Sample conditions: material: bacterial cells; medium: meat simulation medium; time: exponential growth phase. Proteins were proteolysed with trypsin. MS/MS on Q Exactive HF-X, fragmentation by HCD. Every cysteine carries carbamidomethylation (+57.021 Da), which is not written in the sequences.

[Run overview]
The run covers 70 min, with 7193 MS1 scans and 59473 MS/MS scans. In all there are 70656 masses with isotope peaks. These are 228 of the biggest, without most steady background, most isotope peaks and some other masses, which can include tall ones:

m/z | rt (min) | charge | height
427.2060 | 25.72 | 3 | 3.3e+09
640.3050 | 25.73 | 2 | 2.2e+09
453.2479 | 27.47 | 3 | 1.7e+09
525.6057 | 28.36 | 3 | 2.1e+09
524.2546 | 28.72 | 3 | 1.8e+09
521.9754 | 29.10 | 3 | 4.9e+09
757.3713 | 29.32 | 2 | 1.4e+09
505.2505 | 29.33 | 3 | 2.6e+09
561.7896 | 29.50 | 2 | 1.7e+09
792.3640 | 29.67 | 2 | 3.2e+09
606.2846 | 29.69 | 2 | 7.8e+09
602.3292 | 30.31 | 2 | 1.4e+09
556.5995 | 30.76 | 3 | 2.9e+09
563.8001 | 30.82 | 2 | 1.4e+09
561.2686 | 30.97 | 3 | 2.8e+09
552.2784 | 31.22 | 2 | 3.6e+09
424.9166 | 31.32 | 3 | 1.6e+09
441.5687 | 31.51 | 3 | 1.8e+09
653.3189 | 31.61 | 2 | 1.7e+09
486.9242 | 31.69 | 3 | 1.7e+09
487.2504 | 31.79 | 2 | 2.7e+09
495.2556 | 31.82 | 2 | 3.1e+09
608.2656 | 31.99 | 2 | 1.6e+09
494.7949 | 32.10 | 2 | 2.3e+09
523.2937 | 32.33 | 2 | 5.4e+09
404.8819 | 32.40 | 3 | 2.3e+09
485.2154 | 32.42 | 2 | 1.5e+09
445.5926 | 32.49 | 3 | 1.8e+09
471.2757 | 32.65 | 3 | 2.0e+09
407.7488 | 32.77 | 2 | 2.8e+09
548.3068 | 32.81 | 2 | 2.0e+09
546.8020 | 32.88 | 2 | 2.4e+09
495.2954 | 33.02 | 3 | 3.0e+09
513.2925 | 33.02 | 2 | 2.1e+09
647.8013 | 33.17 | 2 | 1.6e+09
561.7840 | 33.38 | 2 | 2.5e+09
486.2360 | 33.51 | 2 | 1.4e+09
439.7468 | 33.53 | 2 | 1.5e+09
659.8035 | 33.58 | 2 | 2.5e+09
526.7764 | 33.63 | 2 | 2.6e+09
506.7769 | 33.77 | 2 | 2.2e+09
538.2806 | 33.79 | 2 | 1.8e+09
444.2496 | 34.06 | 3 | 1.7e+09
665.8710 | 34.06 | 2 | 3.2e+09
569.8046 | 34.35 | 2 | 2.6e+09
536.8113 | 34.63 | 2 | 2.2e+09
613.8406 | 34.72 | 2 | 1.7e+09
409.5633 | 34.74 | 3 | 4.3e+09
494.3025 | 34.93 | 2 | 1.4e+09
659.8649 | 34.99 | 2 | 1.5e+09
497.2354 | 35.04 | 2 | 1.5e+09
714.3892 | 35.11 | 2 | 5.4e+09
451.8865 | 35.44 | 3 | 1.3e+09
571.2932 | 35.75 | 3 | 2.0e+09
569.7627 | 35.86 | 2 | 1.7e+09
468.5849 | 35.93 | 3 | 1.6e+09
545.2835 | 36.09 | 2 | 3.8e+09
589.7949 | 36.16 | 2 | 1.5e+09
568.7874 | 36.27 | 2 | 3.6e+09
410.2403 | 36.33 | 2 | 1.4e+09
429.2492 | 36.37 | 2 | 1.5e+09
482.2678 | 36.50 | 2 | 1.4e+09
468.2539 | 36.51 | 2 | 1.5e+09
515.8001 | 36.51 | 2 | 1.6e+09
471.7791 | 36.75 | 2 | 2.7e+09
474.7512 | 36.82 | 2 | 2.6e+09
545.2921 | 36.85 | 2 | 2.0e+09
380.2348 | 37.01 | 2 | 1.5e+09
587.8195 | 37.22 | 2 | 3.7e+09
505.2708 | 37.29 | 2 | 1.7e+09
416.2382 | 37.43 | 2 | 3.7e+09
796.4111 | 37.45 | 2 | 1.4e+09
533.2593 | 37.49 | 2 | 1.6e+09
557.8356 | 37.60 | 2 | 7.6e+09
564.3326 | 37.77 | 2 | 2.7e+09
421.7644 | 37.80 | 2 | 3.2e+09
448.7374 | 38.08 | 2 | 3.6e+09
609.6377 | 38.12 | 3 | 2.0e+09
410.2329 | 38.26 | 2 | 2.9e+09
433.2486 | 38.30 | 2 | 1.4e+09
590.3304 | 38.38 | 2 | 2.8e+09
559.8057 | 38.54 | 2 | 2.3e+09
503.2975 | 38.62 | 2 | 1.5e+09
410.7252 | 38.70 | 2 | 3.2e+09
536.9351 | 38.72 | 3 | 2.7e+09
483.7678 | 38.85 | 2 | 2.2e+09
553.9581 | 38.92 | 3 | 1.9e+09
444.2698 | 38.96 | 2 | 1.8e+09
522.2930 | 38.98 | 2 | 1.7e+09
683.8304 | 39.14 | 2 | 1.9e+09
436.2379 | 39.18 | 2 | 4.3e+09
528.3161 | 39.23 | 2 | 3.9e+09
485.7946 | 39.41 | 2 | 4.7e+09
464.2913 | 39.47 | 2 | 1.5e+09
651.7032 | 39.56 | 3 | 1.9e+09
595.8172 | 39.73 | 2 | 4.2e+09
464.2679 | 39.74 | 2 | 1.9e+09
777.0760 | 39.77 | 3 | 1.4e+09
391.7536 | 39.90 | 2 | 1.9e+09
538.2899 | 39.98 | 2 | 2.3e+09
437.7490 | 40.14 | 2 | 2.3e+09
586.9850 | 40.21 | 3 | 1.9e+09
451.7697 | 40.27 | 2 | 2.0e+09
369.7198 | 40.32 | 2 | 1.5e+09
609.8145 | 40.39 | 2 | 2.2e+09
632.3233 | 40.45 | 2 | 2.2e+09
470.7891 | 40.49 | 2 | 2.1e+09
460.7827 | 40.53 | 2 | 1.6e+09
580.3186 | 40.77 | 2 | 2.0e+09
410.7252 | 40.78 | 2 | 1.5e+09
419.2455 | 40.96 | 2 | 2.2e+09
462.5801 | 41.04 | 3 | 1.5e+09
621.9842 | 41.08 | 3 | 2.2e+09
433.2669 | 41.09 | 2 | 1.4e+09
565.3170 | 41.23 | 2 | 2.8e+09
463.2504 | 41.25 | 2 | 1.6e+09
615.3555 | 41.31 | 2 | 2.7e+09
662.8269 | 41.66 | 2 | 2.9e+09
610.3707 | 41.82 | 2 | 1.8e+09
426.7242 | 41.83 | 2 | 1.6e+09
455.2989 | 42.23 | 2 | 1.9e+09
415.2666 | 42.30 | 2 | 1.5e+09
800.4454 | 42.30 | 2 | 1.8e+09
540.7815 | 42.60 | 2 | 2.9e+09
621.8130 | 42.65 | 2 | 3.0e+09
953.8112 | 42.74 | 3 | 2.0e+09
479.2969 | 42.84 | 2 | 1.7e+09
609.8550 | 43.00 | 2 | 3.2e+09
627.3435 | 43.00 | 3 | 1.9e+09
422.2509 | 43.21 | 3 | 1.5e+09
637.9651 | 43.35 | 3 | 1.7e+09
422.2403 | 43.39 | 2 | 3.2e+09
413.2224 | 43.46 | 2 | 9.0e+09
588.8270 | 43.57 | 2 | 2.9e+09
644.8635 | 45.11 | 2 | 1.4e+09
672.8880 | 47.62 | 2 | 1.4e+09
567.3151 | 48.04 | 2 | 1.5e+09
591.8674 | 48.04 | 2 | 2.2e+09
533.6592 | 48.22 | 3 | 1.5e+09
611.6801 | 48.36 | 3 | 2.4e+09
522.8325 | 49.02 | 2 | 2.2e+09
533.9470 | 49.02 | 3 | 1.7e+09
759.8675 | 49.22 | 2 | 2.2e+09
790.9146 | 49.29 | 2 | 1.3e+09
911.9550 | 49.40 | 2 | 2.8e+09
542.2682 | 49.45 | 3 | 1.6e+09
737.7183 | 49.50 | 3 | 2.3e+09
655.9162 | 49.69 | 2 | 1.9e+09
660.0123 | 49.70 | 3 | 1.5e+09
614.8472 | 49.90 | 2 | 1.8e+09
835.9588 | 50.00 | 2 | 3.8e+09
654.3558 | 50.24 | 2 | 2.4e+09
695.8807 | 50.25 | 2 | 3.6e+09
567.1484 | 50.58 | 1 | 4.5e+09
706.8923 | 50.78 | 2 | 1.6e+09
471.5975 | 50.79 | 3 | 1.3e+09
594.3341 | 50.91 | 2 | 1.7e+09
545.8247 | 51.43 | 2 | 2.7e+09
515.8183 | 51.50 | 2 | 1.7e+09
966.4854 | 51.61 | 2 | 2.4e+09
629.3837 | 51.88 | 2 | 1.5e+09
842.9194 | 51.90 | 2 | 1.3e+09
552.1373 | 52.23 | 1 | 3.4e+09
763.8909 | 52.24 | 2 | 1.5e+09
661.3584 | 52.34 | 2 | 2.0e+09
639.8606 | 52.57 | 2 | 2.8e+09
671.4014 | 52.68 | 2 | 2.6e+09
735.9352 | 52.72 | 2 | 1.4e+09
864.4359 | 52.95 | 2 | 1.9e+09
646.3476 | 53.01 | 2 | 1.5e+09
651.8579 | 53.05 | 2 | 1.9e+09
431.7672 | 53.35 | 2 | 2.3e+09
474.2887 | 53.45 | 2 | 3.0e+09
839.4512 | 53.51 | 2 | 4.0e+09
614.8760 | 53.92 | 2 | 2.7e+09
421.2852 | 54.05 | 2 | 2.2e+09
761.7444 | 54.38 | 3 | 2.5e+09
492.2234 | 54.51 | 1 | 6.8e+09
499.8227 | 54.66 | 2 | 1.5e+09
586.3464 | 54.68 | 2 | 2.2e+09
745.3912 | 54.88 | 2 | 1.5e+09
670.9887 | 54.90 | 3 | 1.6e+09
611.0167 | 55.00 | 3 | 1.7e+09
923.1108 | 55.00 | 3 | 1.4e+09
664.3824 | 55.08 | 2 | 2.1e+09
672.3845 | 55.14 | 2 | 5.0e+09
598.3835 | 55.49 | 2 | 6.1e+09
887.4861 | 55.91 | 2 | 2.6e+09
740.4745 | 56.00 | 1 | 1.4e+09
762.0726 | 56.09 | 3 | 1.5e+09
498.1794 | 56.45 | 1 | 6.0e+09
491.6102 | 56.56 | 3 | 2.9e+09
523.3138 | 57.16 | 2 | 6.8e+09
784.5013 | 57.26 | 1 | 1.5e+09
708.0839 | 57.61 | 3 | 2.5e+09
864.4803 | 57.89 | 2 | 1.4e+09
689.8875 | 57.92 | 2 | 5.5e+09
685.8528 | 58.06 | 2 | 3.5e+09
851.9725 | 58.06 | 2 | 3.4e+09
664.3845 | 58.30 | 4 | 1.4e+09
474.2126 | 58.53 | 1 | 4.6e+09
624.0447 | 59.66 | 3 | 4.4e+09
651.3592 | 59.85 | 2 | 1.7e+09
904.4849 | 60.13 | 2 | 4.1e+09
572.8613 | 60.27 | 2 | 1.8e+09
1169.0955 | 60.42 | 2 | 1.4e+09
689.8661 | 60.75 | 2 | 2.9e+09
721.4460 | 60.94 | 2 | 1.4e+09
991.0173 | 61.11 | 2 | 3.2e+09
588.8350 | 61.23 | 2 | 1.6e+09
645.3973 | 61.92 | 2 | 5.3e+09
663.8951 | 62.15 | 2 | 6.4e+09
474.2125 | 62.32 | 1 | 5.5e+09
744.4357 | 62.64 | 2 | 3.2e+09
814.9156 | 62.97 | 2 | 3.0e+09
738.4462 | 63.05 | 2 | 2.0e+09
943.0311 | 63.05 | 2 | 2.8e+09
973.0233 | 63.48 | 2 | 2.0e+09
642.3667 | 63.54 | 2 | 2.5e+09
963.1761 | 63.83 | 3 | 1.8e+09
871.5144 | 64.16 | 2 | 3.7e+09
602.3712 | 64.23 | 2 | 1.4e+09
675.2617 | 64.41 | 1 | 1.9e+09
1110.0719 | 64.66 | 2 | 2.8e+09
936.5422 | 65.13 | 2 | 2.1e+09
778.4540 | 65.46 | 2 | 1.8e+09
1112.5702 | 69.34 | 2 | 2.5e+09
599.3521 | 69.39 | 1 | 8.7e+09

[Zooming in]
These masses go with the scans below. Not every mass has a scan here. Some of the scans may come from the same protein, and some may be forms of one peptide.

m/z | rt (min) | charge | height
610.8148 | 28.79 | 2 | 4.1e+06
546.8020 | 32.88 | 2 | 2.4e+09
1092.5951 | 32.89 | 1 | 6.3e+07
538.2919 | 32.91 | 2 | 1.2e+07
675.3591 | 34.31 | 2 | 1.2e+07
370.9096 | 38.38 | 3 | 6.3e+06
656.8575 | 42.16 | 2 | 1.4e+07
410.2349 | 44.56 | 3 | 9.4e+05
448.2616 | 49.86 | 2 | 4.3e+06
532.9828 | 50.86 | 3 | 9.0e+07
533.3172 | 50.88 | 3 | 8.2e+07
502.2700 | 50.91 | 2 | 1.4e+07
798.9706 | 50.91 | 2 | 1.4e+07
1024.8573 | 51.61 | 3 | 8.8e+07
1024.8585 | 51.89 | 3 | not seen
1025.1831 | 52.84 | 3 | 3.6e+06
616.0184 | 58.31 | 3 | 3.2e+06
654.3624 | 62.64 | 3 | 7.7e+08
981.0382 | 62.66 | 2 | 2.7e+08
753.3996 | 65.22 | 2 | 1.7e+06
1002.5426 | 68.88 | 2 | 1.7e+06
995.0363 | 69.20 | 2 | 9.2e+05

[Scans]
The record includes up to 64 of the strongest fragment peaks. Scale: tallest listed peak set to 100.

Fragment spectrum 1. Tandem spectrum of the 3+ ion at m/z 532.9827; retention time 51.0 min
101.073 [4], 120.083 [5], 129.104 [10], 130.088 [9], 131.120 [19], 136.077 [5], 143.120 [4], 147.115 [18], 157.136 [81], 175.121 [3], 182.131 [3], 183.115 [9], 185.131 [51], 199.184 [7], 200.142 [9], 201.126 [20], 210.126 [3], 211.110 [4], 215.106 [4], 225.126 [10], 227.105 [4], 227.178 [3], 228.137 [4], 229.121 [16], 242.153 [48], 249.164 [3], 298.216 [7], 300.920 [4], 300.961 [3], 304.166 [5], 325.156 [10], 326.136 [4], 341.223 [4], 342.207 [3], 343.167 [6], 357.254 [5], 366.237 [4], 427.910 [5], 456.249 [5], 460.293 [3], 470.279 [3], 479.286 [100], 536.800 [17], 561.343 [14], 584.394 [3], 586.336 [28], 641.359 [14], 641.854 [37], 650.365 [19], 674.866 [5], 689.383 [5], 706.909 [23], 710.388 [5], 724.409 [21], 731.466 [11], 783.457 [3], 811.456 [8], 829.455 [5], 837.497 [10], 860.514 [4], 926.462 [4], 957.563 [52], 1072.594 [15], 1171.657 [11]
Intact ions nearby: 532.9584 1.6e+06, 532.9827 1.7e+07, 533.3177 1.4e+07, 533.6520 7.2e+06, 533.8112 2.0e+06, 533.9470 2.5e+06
Possible peptides:
#1 ALLQVDPEFRAPLK - almost certain, 99%
From: Small ribosomal subunit protein uS9 (rpsI, A0A2R7ZUI6)
Fragment matches: 147.12 = y1; 357.25 = y3; 584.39 = y5; 731.47 = y6; 366.24 = y6^2; 860.51 = y7; 957.56 = y8; 479.29 = y8^2; 1072.59 = y9; 536.80 = y9^2; 1171.66 = y10; 586.34 = y10^2; 650.37 = y11^2; 706.91 = y12^2; 185.13 = b2; 298.22 = b3; 129.10 = y1-H2O; 130.09 = y1-NH3; 470.28 = y8-H2O^2; 641.36 = y11-H2O^2; 641.85 = y11-NH3^2; 157.14 = a2; 199.18 = int LL-CO; 200.14 = int QV-CO; 215.11 = int VD; 227.11 = int PE; 227.18 = int LL; 228.14 = int QV; 242.15 = int LQ; 341.22 = int LQV; 343.17 = int QVD; 456.25 = int LQVD; 101.07 = imm. Q; 120.08 = imm. F

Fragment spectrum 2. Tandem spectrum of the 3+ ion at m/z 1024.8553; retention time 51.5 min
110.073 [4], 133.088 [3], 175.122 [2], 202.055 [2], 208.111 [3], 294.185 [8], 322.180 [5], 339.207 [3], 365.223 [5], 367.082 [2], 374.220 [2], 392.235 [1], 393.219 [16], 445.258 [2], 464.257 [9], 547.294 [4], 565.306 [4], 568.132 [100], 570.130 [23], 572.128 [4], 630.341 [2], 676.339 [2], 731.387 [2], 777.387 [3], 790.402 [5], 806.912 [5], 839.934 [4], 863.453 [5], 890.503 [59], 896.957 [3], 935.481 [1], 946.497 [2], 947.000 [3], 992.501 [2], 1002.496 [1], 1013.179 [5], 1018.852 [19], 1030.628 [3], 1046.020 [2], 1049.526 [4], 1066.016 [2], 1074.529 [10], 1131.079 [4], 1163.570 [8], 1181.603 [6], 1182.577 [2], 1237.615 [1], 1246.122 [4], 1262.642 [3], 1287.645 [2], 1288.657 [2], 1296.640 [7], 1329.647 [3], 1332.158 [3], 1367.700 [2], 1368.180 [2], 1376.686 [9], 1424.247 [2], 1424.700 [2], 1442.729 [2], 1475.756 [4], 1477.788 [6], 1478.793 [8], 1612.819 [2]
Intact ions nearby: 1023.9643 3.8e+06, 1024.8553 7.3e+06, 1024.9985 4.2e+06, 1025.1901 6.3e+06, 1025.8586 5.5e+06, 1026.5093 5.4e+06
Possible peptides:
#1 QPLAATETLGSYDIHVNVNGGGFTGQAGAAR - almost certain, 99%
From: Small ribosomal subunit protein uS9 (rpsI, A0A2R7ZUI6)
Fragment matches: 175.12 = y1; 374.22 = y4; 445.26 = y5; 630.34 = y7; 731.39 = y8; 935.48 = y10; 992.50 = y11; 1049.53 = y12; 1163.57 = y13; 1262.64 = y14; 1376.69 = y15; 1475.76 = y16; 1612.82 = y17; 806.91 = y17^2; 863.45 = y18^2; 1002.50 = y20^2; 1046.02 = y21^2; 1074.53 = y22^2; 1131.08 = y23^2; 1181.60 = y24^2; 1246.12 = y25^2; 1296.64 = y26^2; 1332.16 = y27^2; 339.21 = b3; 1066.02 = y22-NH3^2; 1237.62 = y25-NH3^2; 1287.65 = y26-H2O^2; 208.11 = b2-H2O; 322.18 = b3-NH3; 392.24 = b4-H2O; 393.22 = b4-NH3; 464.26 = b5-NH3; 565.31 = b6-NH3; 1329.65 = b13-H2O; 1442.73 = b14-H2O; 790.40 = b15-H2O^2; 839.93 = b16-H2O^2; 896.96 = b17-H2O^2; 946.50 = b18-H2O^2; 1018.85 = p-H2O^3; 110.07 = imm. H; 947.00 = b18-H2O^2 iso1

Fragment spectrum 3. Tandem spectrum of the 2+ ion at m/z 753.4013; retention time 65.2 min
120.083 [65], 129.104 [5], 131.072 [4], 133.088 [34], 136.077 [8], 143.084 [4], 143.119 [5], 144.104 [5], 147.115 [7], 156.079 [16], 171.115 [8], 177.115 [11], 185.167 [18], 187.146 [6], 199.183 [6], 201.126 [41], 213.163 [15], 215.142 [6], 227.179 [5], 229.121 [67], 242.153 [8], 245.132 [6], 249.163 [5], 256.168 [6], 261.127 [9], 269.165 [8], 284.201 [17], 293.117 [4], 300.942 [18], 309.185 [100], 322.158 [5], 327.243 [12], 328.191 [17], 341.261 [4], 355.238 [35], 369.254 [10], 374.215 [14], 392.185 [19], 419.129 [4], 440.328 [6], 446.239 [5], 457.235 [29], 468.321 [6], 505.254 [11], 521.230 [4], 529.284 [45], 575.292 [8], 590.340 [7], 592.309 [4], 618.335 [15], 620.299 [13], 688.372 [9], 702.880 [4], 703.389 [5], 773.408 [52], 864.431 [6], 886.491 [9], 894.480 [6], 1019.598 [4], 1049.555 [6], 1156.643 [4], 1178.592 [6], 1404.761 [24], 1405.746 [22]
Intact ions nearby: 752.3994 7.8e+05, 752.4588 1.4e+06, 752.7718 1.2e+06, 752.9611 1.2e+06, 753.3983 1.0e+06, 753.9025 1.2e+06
Possible peptides:
#1 DIVEYIPFPYLH - almost certain, 99%
From: Small ribosomal subunit protein uS9 (rpsI, A0A2R7ZUI6)
Fragment matches: 156.08 = y1; 269.17 = y2; 529.28 = y4; 773.41 = y6; 886.49 = y7; 1049.56 = y8; 229.12 = b2; 328.19 = b3; 457.24 = b4; 620.30 = b5; 201.13 = a2; 592.31 = a5; 185.17 = int IV-CO; 213.16 = int IV; 245.13 = int PF; 261.13 = int PY; 293.12 = int EY; 374.22 = int YIP; 392.19 = int VEY; 505.25 = int PFPY; 618.34 = int PFPYL; 120.08 = imm. F; 136.08 = imm. Y

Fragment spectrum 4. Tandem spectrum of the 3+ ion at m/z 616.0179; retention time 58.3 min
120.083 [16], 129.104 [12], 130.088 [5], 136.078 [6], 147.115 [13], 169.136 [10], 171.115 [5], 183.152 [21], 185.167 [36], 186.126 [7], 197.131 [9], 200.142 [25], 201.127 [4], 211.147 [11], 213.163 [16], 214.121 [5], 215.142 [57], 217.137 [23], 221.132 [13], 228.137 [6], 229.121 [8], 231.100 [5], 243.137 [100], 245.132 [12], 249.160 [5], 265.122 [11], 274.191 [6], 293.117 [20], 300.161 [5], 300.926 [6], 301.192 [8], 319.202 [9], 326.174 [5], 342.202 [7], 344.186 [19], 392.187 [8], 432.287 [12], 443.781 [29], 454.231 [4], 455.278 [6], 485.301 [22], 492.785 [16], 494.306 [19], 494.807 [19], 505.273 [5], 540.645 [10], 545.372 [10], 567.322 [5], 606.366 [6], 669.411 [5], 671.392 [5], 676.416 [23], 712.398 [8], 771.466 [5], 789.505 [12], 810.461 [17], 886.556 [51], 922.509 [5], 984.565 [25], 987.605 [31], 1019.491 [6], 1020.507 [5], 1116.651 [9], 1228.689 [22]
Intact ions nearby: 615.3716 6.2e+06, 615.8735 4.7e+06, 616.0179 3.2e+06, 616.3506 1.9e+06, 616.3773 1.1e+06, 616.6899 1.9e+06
Possible peptides:
#1 IVEYIPFPYLHEVVK - highly likely, 90%
From: Small ribosomal subunit protein uS9 (rpsI, A0A2R7ZUI6)
Fragment matches: 147.12 = y1; 984.57 = y8; 492.79 = y8^2; 1228.69 = y10; 671.39 = y11^2; 213.16 = b2; 505.27 = b4; 129.10 = y1-H2O; 130.09 = y1-NH3; 185.17 = a2; 120.08 = imm. F; 136.08 = imm. Y

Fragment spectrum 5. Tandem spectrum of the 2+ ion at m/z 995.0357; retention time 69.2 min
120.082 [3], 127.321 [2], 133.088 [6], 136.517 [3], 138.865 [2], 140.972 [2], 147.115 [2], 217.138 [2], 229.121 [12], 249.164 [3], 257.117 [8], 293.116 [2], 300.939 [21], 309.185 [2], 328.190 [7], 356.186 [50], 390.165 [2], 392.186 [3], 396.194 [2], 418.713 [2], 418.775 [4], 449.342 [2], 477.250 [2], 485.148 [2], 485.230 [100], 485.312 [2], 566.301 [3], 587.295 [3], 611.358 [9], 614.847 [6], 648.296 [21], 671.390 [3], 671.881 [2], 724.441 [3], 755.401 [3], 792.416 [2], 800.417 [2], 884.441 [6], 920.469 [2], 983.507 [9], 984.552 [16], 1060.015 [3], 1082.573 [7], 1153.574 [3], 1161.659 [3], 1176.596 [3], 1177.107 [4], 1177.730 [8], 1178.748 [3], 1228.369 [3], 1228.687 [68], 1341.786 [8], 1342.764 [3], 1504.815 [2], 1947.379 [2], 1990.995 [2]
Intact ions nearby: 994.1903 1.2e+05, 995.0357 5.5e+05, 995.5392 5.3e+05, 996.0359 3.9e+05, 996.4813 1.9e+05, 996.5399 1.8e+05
Relative to scan 4, this peptide measures about 143.02 Da heavier. Shared peaks include scan 4's y1, y10 and y11^2. Moved by the same mass: scan 4's b2 to 356.19 (b3 here), b4 to 648.30 (b5 here).
Possible peptides:
#1 (+27.99)-DIVEYIPFPYLHEVVK - highly likely, 90%
From: Small ribosomal subunit protein uS9 (rpsI, A0A2R7ZUI6)
Fragment matches: 147.12 = y1; 611.36 = y5; 724.44 = y6; 1228.69 = y10; 614.85 = y10^2; 671.39 = y11^2; 257.12 = b2; 356.19 = b3; 485.23 = b4; 648.30 = b5; 229.12 = a2; 328.19 = a3; 293.12 = int EY; 392.19 = int VEY; 755.40 = int PFPYLH; 120.08 = imm. F

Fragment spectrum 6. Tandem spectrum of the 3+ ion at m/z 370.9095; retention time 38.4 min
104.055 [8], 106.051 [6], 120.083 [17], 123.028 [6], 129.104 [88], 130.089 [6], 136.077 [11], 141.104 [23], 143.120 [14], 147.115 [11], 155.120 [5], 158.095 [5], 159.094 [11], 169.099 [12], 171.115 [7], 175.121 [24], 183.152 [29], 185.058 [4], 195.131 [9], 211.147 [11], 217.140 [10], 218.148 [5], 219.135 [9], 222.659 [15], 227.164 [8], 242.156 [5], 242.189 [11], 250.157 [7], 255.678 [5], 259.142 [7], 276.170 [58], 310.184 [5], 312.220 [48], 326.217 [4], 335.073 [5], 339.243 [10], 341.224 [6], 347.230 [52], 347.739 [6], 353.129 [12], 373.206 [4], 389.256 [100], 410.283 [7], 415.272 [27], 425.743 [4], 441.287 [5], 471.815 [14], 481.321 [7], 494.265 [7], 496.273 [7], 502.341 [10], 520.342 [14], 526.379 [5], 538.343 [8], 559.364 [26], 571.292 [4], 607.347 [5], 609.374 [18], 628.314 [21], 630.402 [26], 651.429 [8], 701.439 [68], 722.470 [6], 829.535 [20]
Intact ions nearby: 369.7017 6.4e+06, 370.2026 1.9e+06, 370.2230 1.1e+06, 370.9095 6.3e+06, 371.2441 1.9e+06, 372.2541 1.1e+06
Possible peptides:
#1 APLKAAGLLTR - almost certain, 99%
From: Small ribosomal subunit protein uS9 (rpsI, A0A2R7ZUI6)
Fragment matches: 175.12 = y1; 276.17 = y2; 389.26 = y3; 195.13 = y3^2; 502.34 = y4; 559.36 = y5; 630.40 = y6; 701.44 = y7; 829.54 = y8; 415.27 = y8^2; 471.82 = y9^2; 520.34 = y10^2; 347.23 = y10^3; 169.10 = b2; 410.28 = b4; 481.32 = b5; 609.37 = b7; 722.47 = b8; 158.10 = y1-NH3; 259.14 = y2-NH3; 141.10 = a2; 143.12 = int GL-CO; 171.12 = int GL; 183.15 = int PL-CO; 211.15 = int PL; 242.19 = int LK; 339.24 = int PLK; 538.34 = int PLKAAG

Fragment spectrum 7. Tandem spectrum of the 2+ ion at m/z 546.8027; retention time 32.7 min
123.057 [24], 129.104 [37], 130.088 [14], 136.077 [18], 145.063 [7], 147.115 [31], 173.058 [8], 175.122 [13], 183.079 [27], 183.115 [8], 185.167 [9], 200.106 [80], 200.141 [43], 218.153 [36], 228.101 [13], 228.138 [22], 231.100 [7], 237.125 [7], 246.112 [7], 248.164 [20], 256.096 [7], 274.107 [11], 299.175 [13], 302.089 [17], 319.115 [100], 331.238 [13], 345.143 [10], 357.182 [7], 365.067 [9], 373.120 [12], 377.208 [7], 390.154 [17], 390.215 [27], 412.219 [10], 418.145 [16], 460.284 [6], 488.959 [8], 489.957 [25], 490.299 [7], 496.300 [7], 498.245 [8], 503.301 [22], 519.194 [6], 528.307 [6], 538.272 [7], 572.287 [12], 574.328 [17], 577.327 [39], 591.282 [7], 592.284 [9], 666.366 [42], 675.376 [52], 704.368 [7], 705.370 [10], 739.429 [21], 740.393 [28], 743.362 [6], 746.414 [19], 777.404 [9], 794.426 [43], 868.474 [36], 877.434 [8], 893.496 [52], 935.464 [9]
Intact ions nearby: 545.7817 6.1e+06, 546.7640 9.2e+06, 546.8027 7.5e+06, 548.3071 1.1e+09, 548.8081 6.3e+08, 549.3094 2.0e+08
Possible peptides:
#1 AQVQYIGTGR - almost certain, 99%
From: Small ribosomal subunit protein uS9 (rpsI, A0A2R7ZUI6)
Fragment matches: 175.12 = y1; 390.22 = y4; 503.30 = y5; 666.37 = y6; 794.43 = y7; 893.50 = y8; 200.11 = b2; 299.18 = b3; 777.40 = y7-NH3; 183.08 = b2-NH3; 572.29 = b5-H2O; 136.08 = imm. Y

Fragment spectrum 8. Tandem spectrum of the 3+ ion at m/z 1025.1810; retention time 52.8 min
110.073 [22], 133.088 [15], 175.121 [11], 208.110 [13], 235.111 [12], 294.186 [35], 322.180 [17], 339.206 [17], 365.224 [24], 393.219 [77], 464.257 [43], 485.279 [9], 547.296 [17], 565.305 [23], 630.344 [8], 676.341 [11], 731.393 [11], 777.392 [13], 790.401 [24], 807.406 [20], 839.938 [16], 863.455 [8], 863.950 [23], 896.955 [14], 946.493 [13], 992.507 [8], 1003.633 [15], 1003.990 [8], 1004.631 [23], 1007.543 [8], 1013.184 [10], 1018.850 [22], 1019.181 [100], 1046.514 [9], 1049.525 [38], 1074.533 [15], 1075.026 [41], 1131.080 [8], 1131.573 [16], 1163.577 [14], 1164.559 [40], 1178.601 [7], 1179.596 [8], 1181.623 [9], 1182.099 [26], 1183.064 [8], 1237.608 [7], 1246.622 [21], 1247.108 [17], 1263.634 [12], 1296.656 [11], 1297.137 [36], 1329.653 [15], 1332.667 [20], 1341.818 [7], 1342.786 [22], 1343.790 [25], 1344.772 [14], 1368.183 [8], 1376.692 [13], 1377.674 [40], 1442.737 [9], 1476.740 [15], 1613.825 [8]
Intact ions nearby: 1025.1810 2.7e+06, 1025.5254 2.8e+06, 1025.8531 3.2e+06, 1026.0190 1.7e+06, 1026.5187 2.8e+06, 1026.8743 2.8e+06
Against scan 2, this peptide measures about 0.98 Da heavier. The peaks in common include that scan's b3, y1, y7, y8, y11 and y12. Shifted by that mass, divided by the ion's charge: scan 2's y13 to 1164.56, y14 to 1263.63, y15 to 1377.67, y16 to 1476.74, y17^2 to 807.41.
Possible peptides:
#1 QPLAATETLGSYDIHVNVN(+0.98)GGGFTGQAGAAR - highly likely, 90%
From: Small ribosomal subunit protein uS9 (rpsI, A0A2R7ZUI6)
Fragment matches: 175.12 = y1; 630.34 = y7; 731.39 = y8; 992.51 = y11; 1049.53 = y12; 1164.56 = y13; 1263.63 = y14; 1377.67 = y15; 1476.74 = y16; 807.41 = y17^2; 863.95 = y18^2; 1046.51 = y21^2; 1075.03 = y22^2; 1131.57 = y23^2; 1182.10 = y24^2; 1246.62 = y25^2; 1297.14 = y26^2; 1332.67 = y27^2; 1368.18 = y28^2; 339.21 = b3; 1237.61 = y25-H2O^2; 208.11 = b2-H2O; 322.18 = b3-NH3; 393.22 = b4-NH3; 464.26 = b5-NH3; 565.31 = b6-NH3; 1329.65 = b13-H2O; 1442.74 = b14-H2O; 790.40 = b15-H2O^2; 839.94 = b16-H2O^2; 896.96 = b17-H2O^2; 946.49 = b18-H2O^2; 1163.58 = b23-NH3^2; 1019.18 = p-H2O^3; 110.07 = imm. H

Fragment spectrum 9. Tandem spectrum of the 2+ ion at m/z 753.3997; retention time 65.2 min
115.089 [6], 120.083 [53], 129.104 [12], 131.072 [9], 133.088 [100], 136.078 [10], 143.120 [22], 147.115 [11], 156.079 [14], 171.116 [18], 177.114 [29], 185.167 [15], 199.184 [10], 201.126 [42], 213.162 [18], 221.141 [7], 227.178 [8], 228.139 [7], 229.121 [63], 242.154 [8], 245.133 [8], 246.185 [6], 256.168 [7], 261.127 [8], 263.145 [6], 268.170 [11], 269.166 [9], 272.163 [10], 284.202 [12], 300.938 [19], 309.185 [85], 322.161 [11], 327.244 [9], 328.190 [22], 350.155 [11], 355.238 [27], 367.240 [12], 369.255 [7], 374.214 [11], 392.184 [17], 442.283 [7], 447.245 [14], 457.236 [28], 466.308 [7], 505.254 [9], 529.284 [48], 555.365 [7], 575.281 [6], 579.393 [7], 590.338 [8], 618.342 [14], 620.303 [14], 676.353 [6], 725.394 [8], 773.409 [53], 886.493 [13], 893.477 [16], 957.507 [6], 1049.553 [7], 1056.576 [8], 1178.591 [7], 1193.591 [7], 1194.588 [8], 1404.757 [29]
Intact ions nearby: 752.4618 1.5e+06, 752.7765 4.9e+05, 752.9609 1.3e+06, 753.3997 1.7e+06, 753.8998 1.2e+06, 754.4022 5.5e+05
The same precursor as scan 3 and at about the same time. Recurring here: that scan's b4, b5, y1, y2, y4, y6, y7 and y8.
Possible peptides:
#1 DIVEYIPFPYLH - almost certain, 99%
From: Small ribosomal subunit protein uS9 (rpsI, A0A2R7ZUI6)
Fragment matches: 156.08 = y1; 269.17 = y2; 529.28 = y4; 676.35 = y5; 773.41 = y6; 886.49 = y7; 1049.55 = y8; 1178.59 = y9; 229.12 = b2; 328.19 = b3; 457.24 = b4; 620.30 = b5; 201.13 = a2; 374.21 = int YIP; 392.18 = int VEY; 505.25 = int PFPY; 120.08 = imm. F; 136.08 = imm. Y

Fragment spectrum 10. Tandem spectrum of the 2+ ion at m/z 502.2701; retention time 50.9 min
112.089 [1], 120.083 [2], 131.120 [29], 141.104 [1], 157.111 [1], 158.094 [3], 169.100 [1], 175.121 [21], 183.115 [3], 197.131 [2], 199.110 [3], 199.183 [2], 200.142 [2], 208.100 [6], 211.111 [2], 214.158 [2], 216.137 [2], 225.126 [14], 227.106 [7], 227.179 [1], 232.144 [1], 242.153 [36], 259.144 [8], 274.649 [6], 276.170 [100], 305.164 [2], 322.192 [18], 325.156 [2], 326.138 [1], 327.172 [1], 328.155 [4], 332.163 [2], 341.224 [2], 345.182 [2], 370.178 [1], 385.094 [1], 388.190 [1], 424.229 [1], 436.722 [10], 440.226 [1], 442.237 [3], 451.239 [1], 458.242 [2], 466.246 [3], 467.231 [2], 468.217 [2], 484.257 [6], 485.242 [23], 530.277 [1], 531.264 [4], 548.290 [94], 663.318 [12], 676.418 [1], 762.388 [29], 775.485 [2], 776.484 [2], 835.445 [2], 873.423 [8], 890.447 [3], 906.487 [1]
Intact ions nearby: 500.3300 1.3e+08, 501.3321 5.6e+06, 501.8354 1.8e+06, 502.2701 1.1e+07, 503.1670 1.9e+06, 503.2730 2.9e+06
Possible peptides:
#1 LQVDPEFR - almost certain, 99%
From: Small ribosomal subunit protein uS9 (rpsI, A0A2R7ZUI6)
Fragment matches: 175.12 = y1; 322.19 = y2; 451.24 = y3; 548.29 = y4; 274.65 = y4^2; 663.32 = y5; 332.16 = y5^2; 762.39 = y6; 890.45 = y7; 242.15 = b2; 341.22 = b3; 157.11 = y1-H2O; 158.09 = y1-NH3; 305.16 = y2-NH3; 530.28 = y4-H2O; 531.26 = y4-NH3; 873.42 = y7-NH3; 436.72 = y7-H2O^2; 225.13 = b2-NH3; 214.16 = a2; 199.11 = int PE-CO; 227.11 = int PE; 112.09 = imm. R-NH3; 120.08 = imm. F

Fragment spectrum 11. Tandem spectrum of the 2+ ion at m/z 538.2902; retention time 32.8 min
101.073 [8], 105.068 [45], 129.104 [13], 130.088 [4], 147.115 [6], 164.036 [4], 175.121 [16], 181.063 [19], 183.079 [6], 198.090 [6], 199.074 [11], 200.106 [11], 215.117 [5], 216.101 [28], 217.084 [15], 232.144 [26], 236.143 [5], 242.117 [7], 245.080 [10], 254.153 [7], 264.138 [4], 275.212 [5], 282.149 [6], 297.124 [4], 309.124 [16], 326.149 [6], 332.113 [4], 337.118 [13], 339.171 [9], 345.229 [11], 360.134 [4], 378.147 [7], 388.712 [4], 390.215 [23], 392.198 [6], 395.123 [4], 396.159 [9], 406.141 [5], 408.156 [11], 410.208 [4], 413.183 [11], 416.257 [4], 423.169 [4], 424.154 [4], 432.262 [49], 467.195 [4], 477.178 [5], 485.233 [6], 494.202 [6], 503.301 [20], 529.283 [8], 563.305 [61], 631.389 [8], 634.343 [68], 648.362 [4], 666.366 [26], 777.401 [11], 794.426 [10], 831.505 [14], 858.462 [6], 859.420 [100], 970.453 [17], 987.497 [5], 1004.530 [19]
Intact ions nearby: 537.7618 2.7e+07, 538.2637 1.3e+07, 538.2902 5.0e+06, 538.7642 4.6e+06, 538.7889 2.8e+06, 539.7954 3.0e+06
Possible peptides:
#1 AQ(-17.03)VQYIGTGR - less likely, 35%
From: Small ribosomal subunit protein uS9 (rpsI, A0A2R7ZUI6), if the peptide is right
Fragment matches: 175.12 = y1; 232.14 = y2; 390.22 = y4; 503.30 = y5; 666.37 = y6; 794.43 = y7; 1004.53 = y9; 183.08 = b2; 282.15 = b3; 410.21 = b4; 215.12 = y2-NH3; 777.40 = y7-NH3; 388.71 = y7-H2O^2; 987.50 = y9-NH3; 264.14 = b3-H2O; 392.20 = b4-H2O; 254.15 = a3; 529.28 = p-H2O^2; 198.09 = int GTG-H2O; 216.10 = int GTG; 339.17 = int Q(-17.03)VQ; 101.07 = imm. Q

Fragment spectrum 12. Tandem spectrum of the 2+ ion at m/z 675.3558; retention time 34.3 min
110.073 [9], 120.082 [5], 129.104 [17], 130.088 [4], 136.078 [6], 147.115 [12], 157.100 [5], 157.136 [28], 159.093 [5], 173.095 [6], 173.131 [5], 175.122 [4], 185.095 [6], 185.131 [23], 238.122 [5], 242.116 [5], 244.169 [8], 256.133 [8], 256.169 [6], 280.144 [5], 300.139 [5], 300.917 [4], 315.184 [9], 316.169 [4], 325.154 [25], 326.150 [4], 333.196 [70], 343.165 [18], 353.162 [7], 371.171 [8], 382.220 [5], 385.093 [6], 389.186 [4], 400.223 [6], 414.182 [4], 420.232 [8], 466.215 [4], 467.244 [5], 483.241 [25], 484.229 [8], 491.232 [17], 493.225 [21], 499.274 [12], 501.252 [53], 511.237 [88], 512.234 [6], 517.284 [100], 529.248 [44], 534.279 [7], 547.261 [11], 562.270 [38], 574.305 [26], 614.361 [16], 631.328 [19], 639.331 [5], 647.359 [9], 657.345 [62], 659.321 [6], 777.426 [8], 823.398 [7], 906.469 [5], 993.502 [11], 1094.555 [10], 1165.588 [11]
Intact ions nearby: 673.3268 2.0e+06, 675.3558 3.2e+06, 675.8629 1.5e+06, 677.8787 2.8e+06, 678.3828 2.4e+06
Possible peptides:
#1 AIATSEYPTATPK - highly likely, 90%
From: NEAT domain-containing protein (CKN69_09375, A0A7Z8G4K0)
Fragment matches: 147.12 = y1; 244.17 = y2; 614.36 = y6; 777.43 = y7; 906.47 = y8; 993.50 = y9; 1094.56 = y10; 1165.59 = y11; 185.13 = b2; 256.17 = b3; 129.10 = y1-H2O; 130.09 = y1-NH3; 631.33 = y12-NH3^2; 157.14 = a2; 136.08 = imm. Y

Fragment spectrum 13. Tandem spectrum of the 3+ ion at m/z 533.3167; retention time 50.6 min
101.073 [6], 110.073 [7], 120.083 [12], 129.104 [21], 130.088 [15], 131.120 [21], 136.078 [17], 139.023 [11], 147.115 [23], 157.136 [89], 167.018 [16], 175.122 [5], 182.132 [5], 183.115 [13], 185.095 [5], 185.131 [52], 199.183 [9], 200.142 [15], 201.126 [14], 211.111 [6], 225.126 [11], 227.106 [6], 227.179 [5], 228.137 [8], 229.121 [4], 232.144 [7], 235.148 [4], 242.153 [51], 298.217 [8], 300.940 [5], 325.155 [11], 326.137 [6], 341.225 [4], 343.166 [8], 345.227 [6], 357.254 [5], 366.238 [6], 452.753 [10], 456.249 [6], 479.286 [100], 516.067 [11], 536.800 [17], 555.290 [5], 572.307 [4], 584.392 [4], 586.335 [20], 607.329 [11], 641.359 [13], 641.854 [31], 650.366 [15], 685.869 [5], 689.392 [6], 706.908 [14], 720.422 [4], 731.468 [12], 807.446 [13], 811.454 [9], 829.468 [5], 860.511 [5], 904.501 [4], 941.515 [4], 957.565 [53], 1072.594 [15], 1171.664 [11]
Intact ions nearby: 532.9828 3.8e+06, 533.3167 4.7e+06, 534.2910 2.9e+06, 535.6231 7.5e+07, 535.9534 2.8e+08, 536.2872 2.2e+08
Possible peptides:
#1 ALLQVDPEFRAPLK at M+1 - almost certain, 99%
From: Small ribosomal subunit protein uS9 (rpsI, A0A2R7ZUI6)
Fragment matches: 147.12 = y1; 357.25 = y3; 584.39 = y5; 731.47 = y6; 366.24 = y6^2; 860.51 = y7; 957.57 = y8; 479.29 = y8^2; 1072.59 = y9; 536.80 = y9^2; 1171.66 = y10; 586.34 = y10^2; 650.37 = y11^2; 706.91 = y12^2; 185.13 = b2; 298.22 = b3; 129.10 = y1-H2O; 130.09 = y1-NH3; 641.36 = y11-H2O^2; 641.85 = y11-NH3^2; 157.14 = a2; 199.18 = int LL-CO; 200.14 = int QV-CO; 227.11 = int PE; 227.18 = int LL; 228.14 = int QV; 242.15 = int LQ; 341.23 = int LQV; 343.17 = int QVD; 456.25 = int LQVD; 101.07 = imm. Q; 120.08 = imm. F

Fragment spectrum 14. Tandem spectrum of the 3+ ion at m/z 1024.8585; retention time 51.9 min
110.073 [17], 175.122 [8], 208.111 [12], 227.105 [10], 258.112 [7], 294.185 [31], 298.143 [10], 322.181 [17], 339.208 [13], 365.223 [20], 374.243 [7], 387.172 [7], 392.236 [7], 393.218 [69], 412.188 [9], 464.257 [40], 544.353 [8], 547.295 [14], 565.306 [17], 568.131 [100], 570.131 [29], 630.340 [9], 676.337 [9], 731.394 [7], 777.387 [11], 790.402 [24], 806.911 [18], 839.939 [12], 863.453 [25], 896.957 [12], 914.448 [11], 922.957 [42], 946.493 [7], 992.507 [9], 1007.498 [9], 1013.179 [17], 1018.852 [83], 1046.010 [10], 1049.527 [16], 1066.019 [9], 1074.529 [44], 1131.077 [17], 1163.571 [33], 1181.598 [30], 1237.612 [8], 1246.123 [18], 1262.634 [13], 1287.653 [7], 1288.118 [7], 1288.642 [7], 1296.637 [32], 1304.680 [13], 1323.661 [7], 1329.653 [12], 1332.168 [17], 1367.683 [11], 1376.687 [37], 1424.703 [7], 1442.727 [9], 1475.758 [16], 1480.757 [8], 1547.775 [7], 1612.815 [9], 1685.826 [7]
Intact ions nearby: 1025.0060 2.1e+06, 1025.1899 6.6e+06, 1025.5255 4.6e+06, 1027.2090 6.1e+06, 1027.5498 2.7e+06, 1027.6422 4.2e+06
Same precursor as scan 2 and at about the same time. The peaks in common include scan 2's y18^2, y21^2, y22^2, y23^2, y24^2, y25^2, y26^2 and y27^2.
Possible peptides:
#1 QPLAATETLGSYDIHVNVNGGGFTGQAGAAR - almost certain, 99%
From: Small ribosomal subunit protein uS9 (rpsI, A0A2R7ZUI6)
Fragment matches: 175.12 = y1; 630.34 = y7; 731.39 = y8; 992.51 = y11; 1049.53 = y12; 1163.57 = y13; 1262.63 = y14; 1376.69 = y15; 1475.76 = y16; 1612.82 = y17; 806.91 = y17^2; 863.45 = y18^2; 1046.01 = y21^2; 1074.53 = y22^2; 1131.08 = y23^2; 1181.60 = y24^2; 1246.12 = y25^2; 1296.64 = y26^2; 1332.17 = y27^2; 1367.68 = y28^2; 339.21 = b3; 1066.02 = y22-NH3^2; 1237.61 = y25-NH3^2; 1323.66 = y27-NH3^2; 208.11 = b2-H2O; 322.18 = b3-NH3; 392.24 = b4-H2O; 393.22 = b4-NH3; 464.26 = b5-NH3; 565.31 = b6-NH3; 1329.65 = b13-H2O; 1442.73 = b14-H2O; 790.40 = b15-H2O^2; 839.94 = b16-H2O^2; 896.96 = b17-H2O^2; 946.49 = b18-H2O^2; 1018.85 = p-H2O^3; 110.07 = imm. H

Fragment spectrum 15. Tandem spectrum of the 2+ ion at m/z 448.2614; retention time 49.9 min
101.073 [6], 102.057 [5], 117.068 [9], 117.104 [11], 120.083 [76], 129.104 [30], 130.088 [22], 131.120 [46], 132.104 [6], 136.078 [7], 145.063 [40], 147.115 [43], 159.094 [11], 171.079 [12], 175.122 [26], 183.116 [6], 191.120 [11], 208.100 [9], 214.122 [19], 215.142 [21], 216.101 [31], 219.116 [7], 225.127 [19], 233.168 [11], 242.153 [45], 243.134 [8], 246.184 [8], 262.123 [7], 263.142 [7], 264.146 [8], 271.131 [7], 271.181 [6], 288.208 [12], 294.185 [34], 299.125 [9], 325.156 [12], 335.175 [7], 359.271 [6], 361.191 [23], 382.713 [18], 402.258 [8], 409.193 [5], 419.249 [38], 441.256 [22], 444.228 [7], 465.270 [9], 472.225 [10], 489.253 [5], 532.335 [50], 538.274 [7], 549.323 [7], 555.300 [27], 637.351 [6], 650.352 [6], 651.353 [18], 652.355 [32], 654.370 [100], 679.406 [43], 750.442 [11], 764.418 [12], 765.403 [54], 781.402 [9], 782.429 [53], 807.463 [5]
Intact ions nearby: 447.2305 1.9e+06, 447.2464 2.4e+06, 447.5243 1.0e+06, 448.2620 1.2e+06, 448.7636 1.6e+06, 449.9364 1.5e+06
Possible peptides:
#1 IQVNFFK - almost certain, 99%
From: NEAT domain-containing protein (CKN69_09375, A0A7Z8G4K0)
Fragment matches: 147.12 = y1; 294.19 = y2; 441.26 = y3; 555.30 = y4; 654.37 = y5; 782.43 = y6; 242.15 = b2; 129.10 = y1-H2O; 130.09 = y1-NH3; 538.27 = y4-NH3; 765.40 = y6-NH3; 225.13 = b2-NH3; 214.12 = int VN; 262.12 = int NF; 361.19 = int VNF; 409.19 = int NFF; 489.25 = int QVNF; 101.07 = imm. Q; 120.08 = imm. F

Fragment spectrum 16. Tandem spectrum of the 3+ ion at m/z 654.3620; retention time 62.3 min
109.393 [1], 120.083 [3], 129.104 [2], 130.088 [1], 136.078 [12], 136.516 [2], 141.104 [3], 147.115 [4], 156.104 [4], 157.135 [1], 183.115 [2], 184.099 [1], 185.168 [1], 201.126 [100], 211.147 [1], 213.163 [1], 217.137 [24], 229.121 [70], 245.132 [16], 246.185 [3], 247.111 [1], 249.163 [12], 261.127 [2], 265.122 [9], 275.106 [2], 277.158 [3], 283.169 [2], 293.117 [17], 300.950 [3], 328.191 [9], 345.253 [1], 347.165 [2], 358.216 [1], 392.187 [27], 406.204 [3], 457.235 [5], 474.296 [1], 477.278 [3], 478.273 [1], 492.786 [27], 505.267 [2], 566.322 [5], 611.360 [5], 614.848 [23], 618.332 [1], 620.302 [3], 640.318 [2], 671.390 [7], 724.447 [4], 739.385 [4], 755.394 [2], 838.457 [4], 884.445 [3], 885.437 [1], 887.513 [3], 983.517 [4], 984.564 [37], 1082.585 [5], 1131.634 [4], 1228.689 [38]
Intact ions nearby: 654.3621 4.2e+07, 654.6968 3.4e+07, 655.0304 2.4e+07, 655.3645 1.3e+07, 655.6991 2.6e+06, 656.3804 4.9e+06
Relative to scan 5, the neutral mass is about 27.99 Da lighter. Shared peaks include scan 5's y1, y5, y6, y10, y10^2 and y11^2. Moved by the same mass: scan 5's b2 to 229.12, b3 to 328.19, b4 to 457.24, b5 to 620.30.
Possible peptides:
#1 DIVEYIPFPYLHEVVK - almost certain, 99%
From: Small ribosomal subunit protein uS9 (rpsI, A0A2R7ZUI6)
Fragment matches: 147.12 = y1; 246.19 = y2; 345.25 = y3; 474.30 = y4; 611.36 = y5; 724.45 = y6; 887.51 = y7; 984.56 = y8; 492.79 = y8^2; 1131.63 = y9; 566.32 = y9^2; 1228.69 = y10; 614.85 = y10^2; 671.39 = y11^2; 229.12 = b2; 328.19 = b3; 457.24 = b4; 620.30 = b5; 129.10 = y1-H2O; 130.09 = y1-NH3; 201.13 = a2; 185.17 = int IV-CO; 211.15 = int IP; 213.16 = int IV; 217.14 = int PF-CO; 245.13 = int PF; 249.16 = int YI-CO; 261.13 = int PY; 265.12 = int EY-CO; 275.11 = int EY-H2O; 277.16 = int YI; 293.12 = int EY; 358.22 = int IPF; 392.19 = int VEY; 406.20 = int EYI; 640.32 = int PYLHE; 739.39 = int PYLHEV; 755.39 = int PFPYLH; 120.08 = imm. F; 136.08 = imm. Y

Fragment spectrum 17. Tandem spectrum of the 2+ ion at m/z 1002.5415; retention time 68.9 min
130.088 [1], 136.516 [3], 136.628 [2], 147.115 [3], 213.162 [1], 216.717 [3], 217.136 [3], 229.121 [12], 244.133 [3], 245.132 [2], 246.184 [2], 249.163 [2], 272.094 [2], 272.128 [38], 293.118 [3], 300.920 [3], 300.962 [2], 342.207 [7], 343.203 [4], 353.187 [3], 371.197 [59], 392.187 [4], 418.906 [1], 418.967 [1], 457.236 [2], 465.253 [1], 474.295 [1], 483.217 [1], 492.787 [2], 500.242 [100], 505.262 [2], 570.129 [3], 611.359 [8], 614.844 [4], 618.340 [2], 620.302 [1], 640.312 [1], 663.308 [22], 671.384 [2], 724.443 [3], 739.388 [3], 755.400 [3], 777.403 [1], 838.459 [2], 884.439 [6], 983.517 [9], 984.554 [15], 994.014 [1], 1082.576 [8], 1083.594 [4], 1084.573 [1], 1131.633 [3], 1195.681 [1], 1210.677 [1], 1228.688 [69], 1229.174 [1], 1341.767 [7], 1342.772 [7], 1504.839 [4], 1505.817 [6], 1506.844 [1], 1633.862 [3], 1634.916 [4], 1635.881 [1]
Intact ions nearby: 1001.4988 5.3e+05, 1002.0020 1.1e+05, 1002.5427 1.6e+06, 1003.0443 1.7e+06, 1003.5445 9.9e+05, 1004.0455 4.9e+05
Compared with scan 16, this peptide measures about 43.00 Da heavier. The peaks in common include scan 16's y5, y6, y8, y8^2, y9, y10, y10^2 and y11^2. Shifted by that mass: scan 16's b2 to 272.13, b3 to 371.20, b4 to 500.24, b5 to 663.31.
Possible peptides:
#1 (+43.01)-DIVEYIPFPYLHEVVK - highly likely, 85%
From: Small ribosomal subunit protein uS9 (rpsI, A0A2R7ZUI6)
Fragment matches: 147.12 = y1; 246.18 = y2; 474.30 = y4; 611.36 = y5; 724.44 = y6; 984.55 = y8; 492.79 = y8^2; 1131.63 = y9; 1228.69 = y10; 614.84 = y10^2; 1341.77 = y11; 671.38 = y11^2; 1504.84 = y12; 272.13 = b2; 371.20 = b3; 500.24 = b4; 663.31 = b5; 130.09 = y1-NH3; 1210.68 = y10-H2O; 353.19 = b3-H2O; 244.13 = a2; 343.20 = a3; 994.01 = p-NH3^2; 213.16 = int IV; 217.14 = int PF-CO; 229.12 = int VE; 245.13 = int PF; 293.12 = int EY; 342.21 = int IVE; 392.19 = int VEY; 465.25 = int HEVV; 618.34 = int PFPYL; 640.31 = int PYLHE; 739.39 = int PYLHEV; 755.40 = int PFPYLH; 1342.77 = y11 iso1

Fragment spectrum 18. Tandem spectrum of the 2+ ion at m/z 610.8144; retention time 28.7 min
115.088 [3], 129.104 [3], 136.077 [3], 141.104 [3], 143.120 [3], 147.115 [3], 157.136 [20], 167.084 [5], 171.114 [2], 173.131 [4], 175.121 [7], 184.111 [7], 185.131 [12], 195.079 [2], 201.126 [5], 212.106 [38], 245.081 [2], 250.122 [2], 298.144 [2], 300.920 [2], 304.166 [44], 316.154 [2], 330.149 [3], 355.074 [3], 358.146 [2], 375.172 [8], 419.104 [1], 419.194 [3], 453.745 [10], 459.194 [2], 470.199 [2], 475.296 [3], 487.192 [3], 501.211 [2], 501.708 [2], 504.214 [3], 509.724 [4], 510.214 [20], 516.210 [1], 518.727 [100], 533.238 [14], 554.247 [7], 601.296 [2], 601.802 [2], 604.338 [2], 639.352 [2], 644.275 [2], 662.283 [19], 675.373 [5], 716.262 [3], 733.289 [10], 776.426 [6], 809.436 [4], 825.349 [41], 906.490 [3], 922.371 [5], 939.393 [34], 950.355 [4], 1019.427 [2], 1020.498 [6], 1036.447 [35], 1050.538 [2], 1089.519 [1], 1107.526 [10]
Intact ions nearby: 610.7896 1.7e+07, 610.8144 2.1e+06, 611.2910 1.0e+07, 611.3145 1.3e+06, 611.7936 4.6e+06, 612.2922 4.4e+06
Possible peptides:
#1 ISDETAETQVK - highly likely, 90%
From: NEAT domain-containing protein (CKN69_09375, A0A7Z8G4K0)
Fragment matches: 147.12 = y1; 475.30 = y4; 604.34 = y5; 675.37 = y6; 776.43 = y7; 1020.50 = y9; 1107.53 = y10; 201.13 = b2; 316.15 = b3; 129.10 = y1-H2O; 1089.52 = y10-H2O; 298.14 = b3-H2O; 173.13 = a2; 601.80 = p-H2O^2
Probably mixed in: IAPNYENDER [z=2] - 175.12 = y1; 185.13 = b2; 304.17 = y2; 419.19 = y3; 533.24 = y4; 662.28 = y5; 825.35 = y6; 939.39 = y7; 1036.45 = y8

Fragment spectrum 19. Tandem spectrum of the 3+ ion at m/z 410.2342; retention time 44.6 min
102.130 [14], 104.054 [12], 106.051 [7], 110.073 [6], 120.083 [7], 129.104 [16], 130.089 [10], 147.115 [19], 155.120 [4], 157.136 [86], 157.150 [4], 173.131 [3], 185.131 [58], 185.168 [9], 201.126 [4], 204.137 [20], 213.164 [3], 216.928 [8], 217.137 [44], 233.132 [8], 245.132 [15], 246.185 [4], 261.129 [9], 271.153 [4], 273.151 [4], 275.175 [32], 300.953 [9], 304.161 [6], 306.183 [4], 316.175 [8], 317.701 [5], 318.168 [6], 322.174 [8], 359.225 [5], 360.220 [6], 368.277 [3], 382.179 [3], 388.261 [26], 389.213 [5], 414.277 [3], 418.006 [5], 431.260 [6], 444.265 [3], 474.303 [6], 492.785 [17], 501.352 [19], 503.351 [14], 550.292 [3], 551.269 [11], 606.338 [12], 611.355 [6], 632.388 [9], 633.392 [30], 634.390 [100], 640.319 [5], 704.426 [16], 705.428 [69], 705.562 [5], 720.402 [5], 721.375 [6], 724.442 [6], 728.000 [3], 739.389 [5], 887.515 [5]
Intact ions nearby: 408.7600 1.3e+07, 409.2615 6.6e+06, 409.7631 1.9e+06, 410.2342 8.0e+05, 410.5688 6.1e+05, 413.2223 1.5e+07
Against scan 16, the neutral mass is about 732.38 Da lighter. The peaks in common include scan 16's y1, y2, y4, y5, y6, y7 and y8^2.
Possible peptides:
#1 PFPYLHEVVK - highly likely, 95%
From: Small ribosomal subunit protein uS9 (rpsI, A0A2R7ZUI6)
Fragment matches: 147.12 = y1; 246.19 = y2; 173.13 = y3^2; 474.30 = y4; 611.36 = y5; 306.18 = y5^2; 724.44 = y6; 887.52 = y7; 444.27 = y7^2; 492.79 = y8^2; 245.13 = b2; 129.10 = y1-H2O; 130.09 = y1-NH3; 217.14 = a2; 110.07 = imm. H; 120.08 = imm. F

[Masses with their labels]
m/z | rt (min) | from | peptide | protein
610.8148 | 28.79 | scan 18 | ISDETAETQVK | NEAT domain-containing protein (A0A7Z8G4K0)
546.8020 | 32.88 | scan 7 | AQVQYIGTGR | rpsI
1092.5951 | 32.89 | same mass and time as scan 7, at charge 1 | AQVQYIGTGR | rpsI
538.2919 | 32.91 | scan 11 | AQ(-17.03)VQYIGTGR (only a guess) | rpsI, if the peptide is right
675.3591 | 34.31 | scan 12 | AIATSEYPTATPK | NEAT domain-containing protein (A0A7Z8G4K0)
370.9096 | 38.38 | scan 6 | APLKAAGLLTR | rpsI
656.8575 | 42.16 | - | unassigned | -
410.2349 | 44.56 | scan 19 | PFPYLHEVVK | rpsI
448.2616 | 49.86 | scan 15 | IQVNFFK | NEAT domain-containing protein (A0A7Z8G4K0)
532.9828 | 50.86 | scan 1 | ALLQVDPEFRAPLK | rpsI
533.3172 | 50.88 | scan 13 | ALLQVDPEFRAPLK at M+1 | rpsI
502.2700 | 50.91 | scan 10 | LQVDPEFR | rpsI
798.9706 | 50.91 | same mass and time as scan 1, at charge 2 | ALLQVDPEFRAPLK | rpsI
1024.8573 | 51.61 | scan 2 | QPLAATETLGSYDIHVNVNGGGFTGQAGAAR | rpsI
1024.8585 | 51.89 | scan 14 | QPLAATETLGSYDIHVNVNGGGFTGQAGAAR | rpsI
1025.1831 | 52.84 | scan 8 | QPLAATETLGSYDIHVNVN(+0.98)GGGFTGQAGAAR | rpsI
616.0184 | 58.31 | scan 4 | IVEYIPFPYLHEVVK | rpsI
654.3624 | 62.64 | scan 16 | DIVEYIPFPYLHEVVK | rpsI
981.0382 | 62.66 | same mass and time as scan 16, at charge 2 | DIVEYIPFPYLHEVVK | rpsI
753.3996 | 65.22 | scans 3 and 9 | DIVEYIPFPYLH | rpsI
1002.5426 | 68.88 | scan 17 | (+43.01)-DIVEYIPFPYLHEVVK | rpsI
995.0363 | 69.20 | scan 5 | (+27.99)-DIVEYIPFPYLHEVVK | rpsI

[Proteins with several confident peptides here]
- Scans 1, 2, 3, 4, 5, 6, 7, 8, 9, 10, 13, 14, 16, 17 and 19: 9 peptides of Small ribosomal subunit protein uS9 (rpsI, A0A2R7ZUI6). These scans cover residues 2-11, 34-80 and 86-106 of its 130 residues. Scan 11 may belong here too.
- Scans 12, 15 and 18: 3 peptides of NEAT domain-containing protein (CKN69_09375, A0A7Z8G4K0). These scans cover residues 41-47, 328-340 and 586-596 of its 717 residues.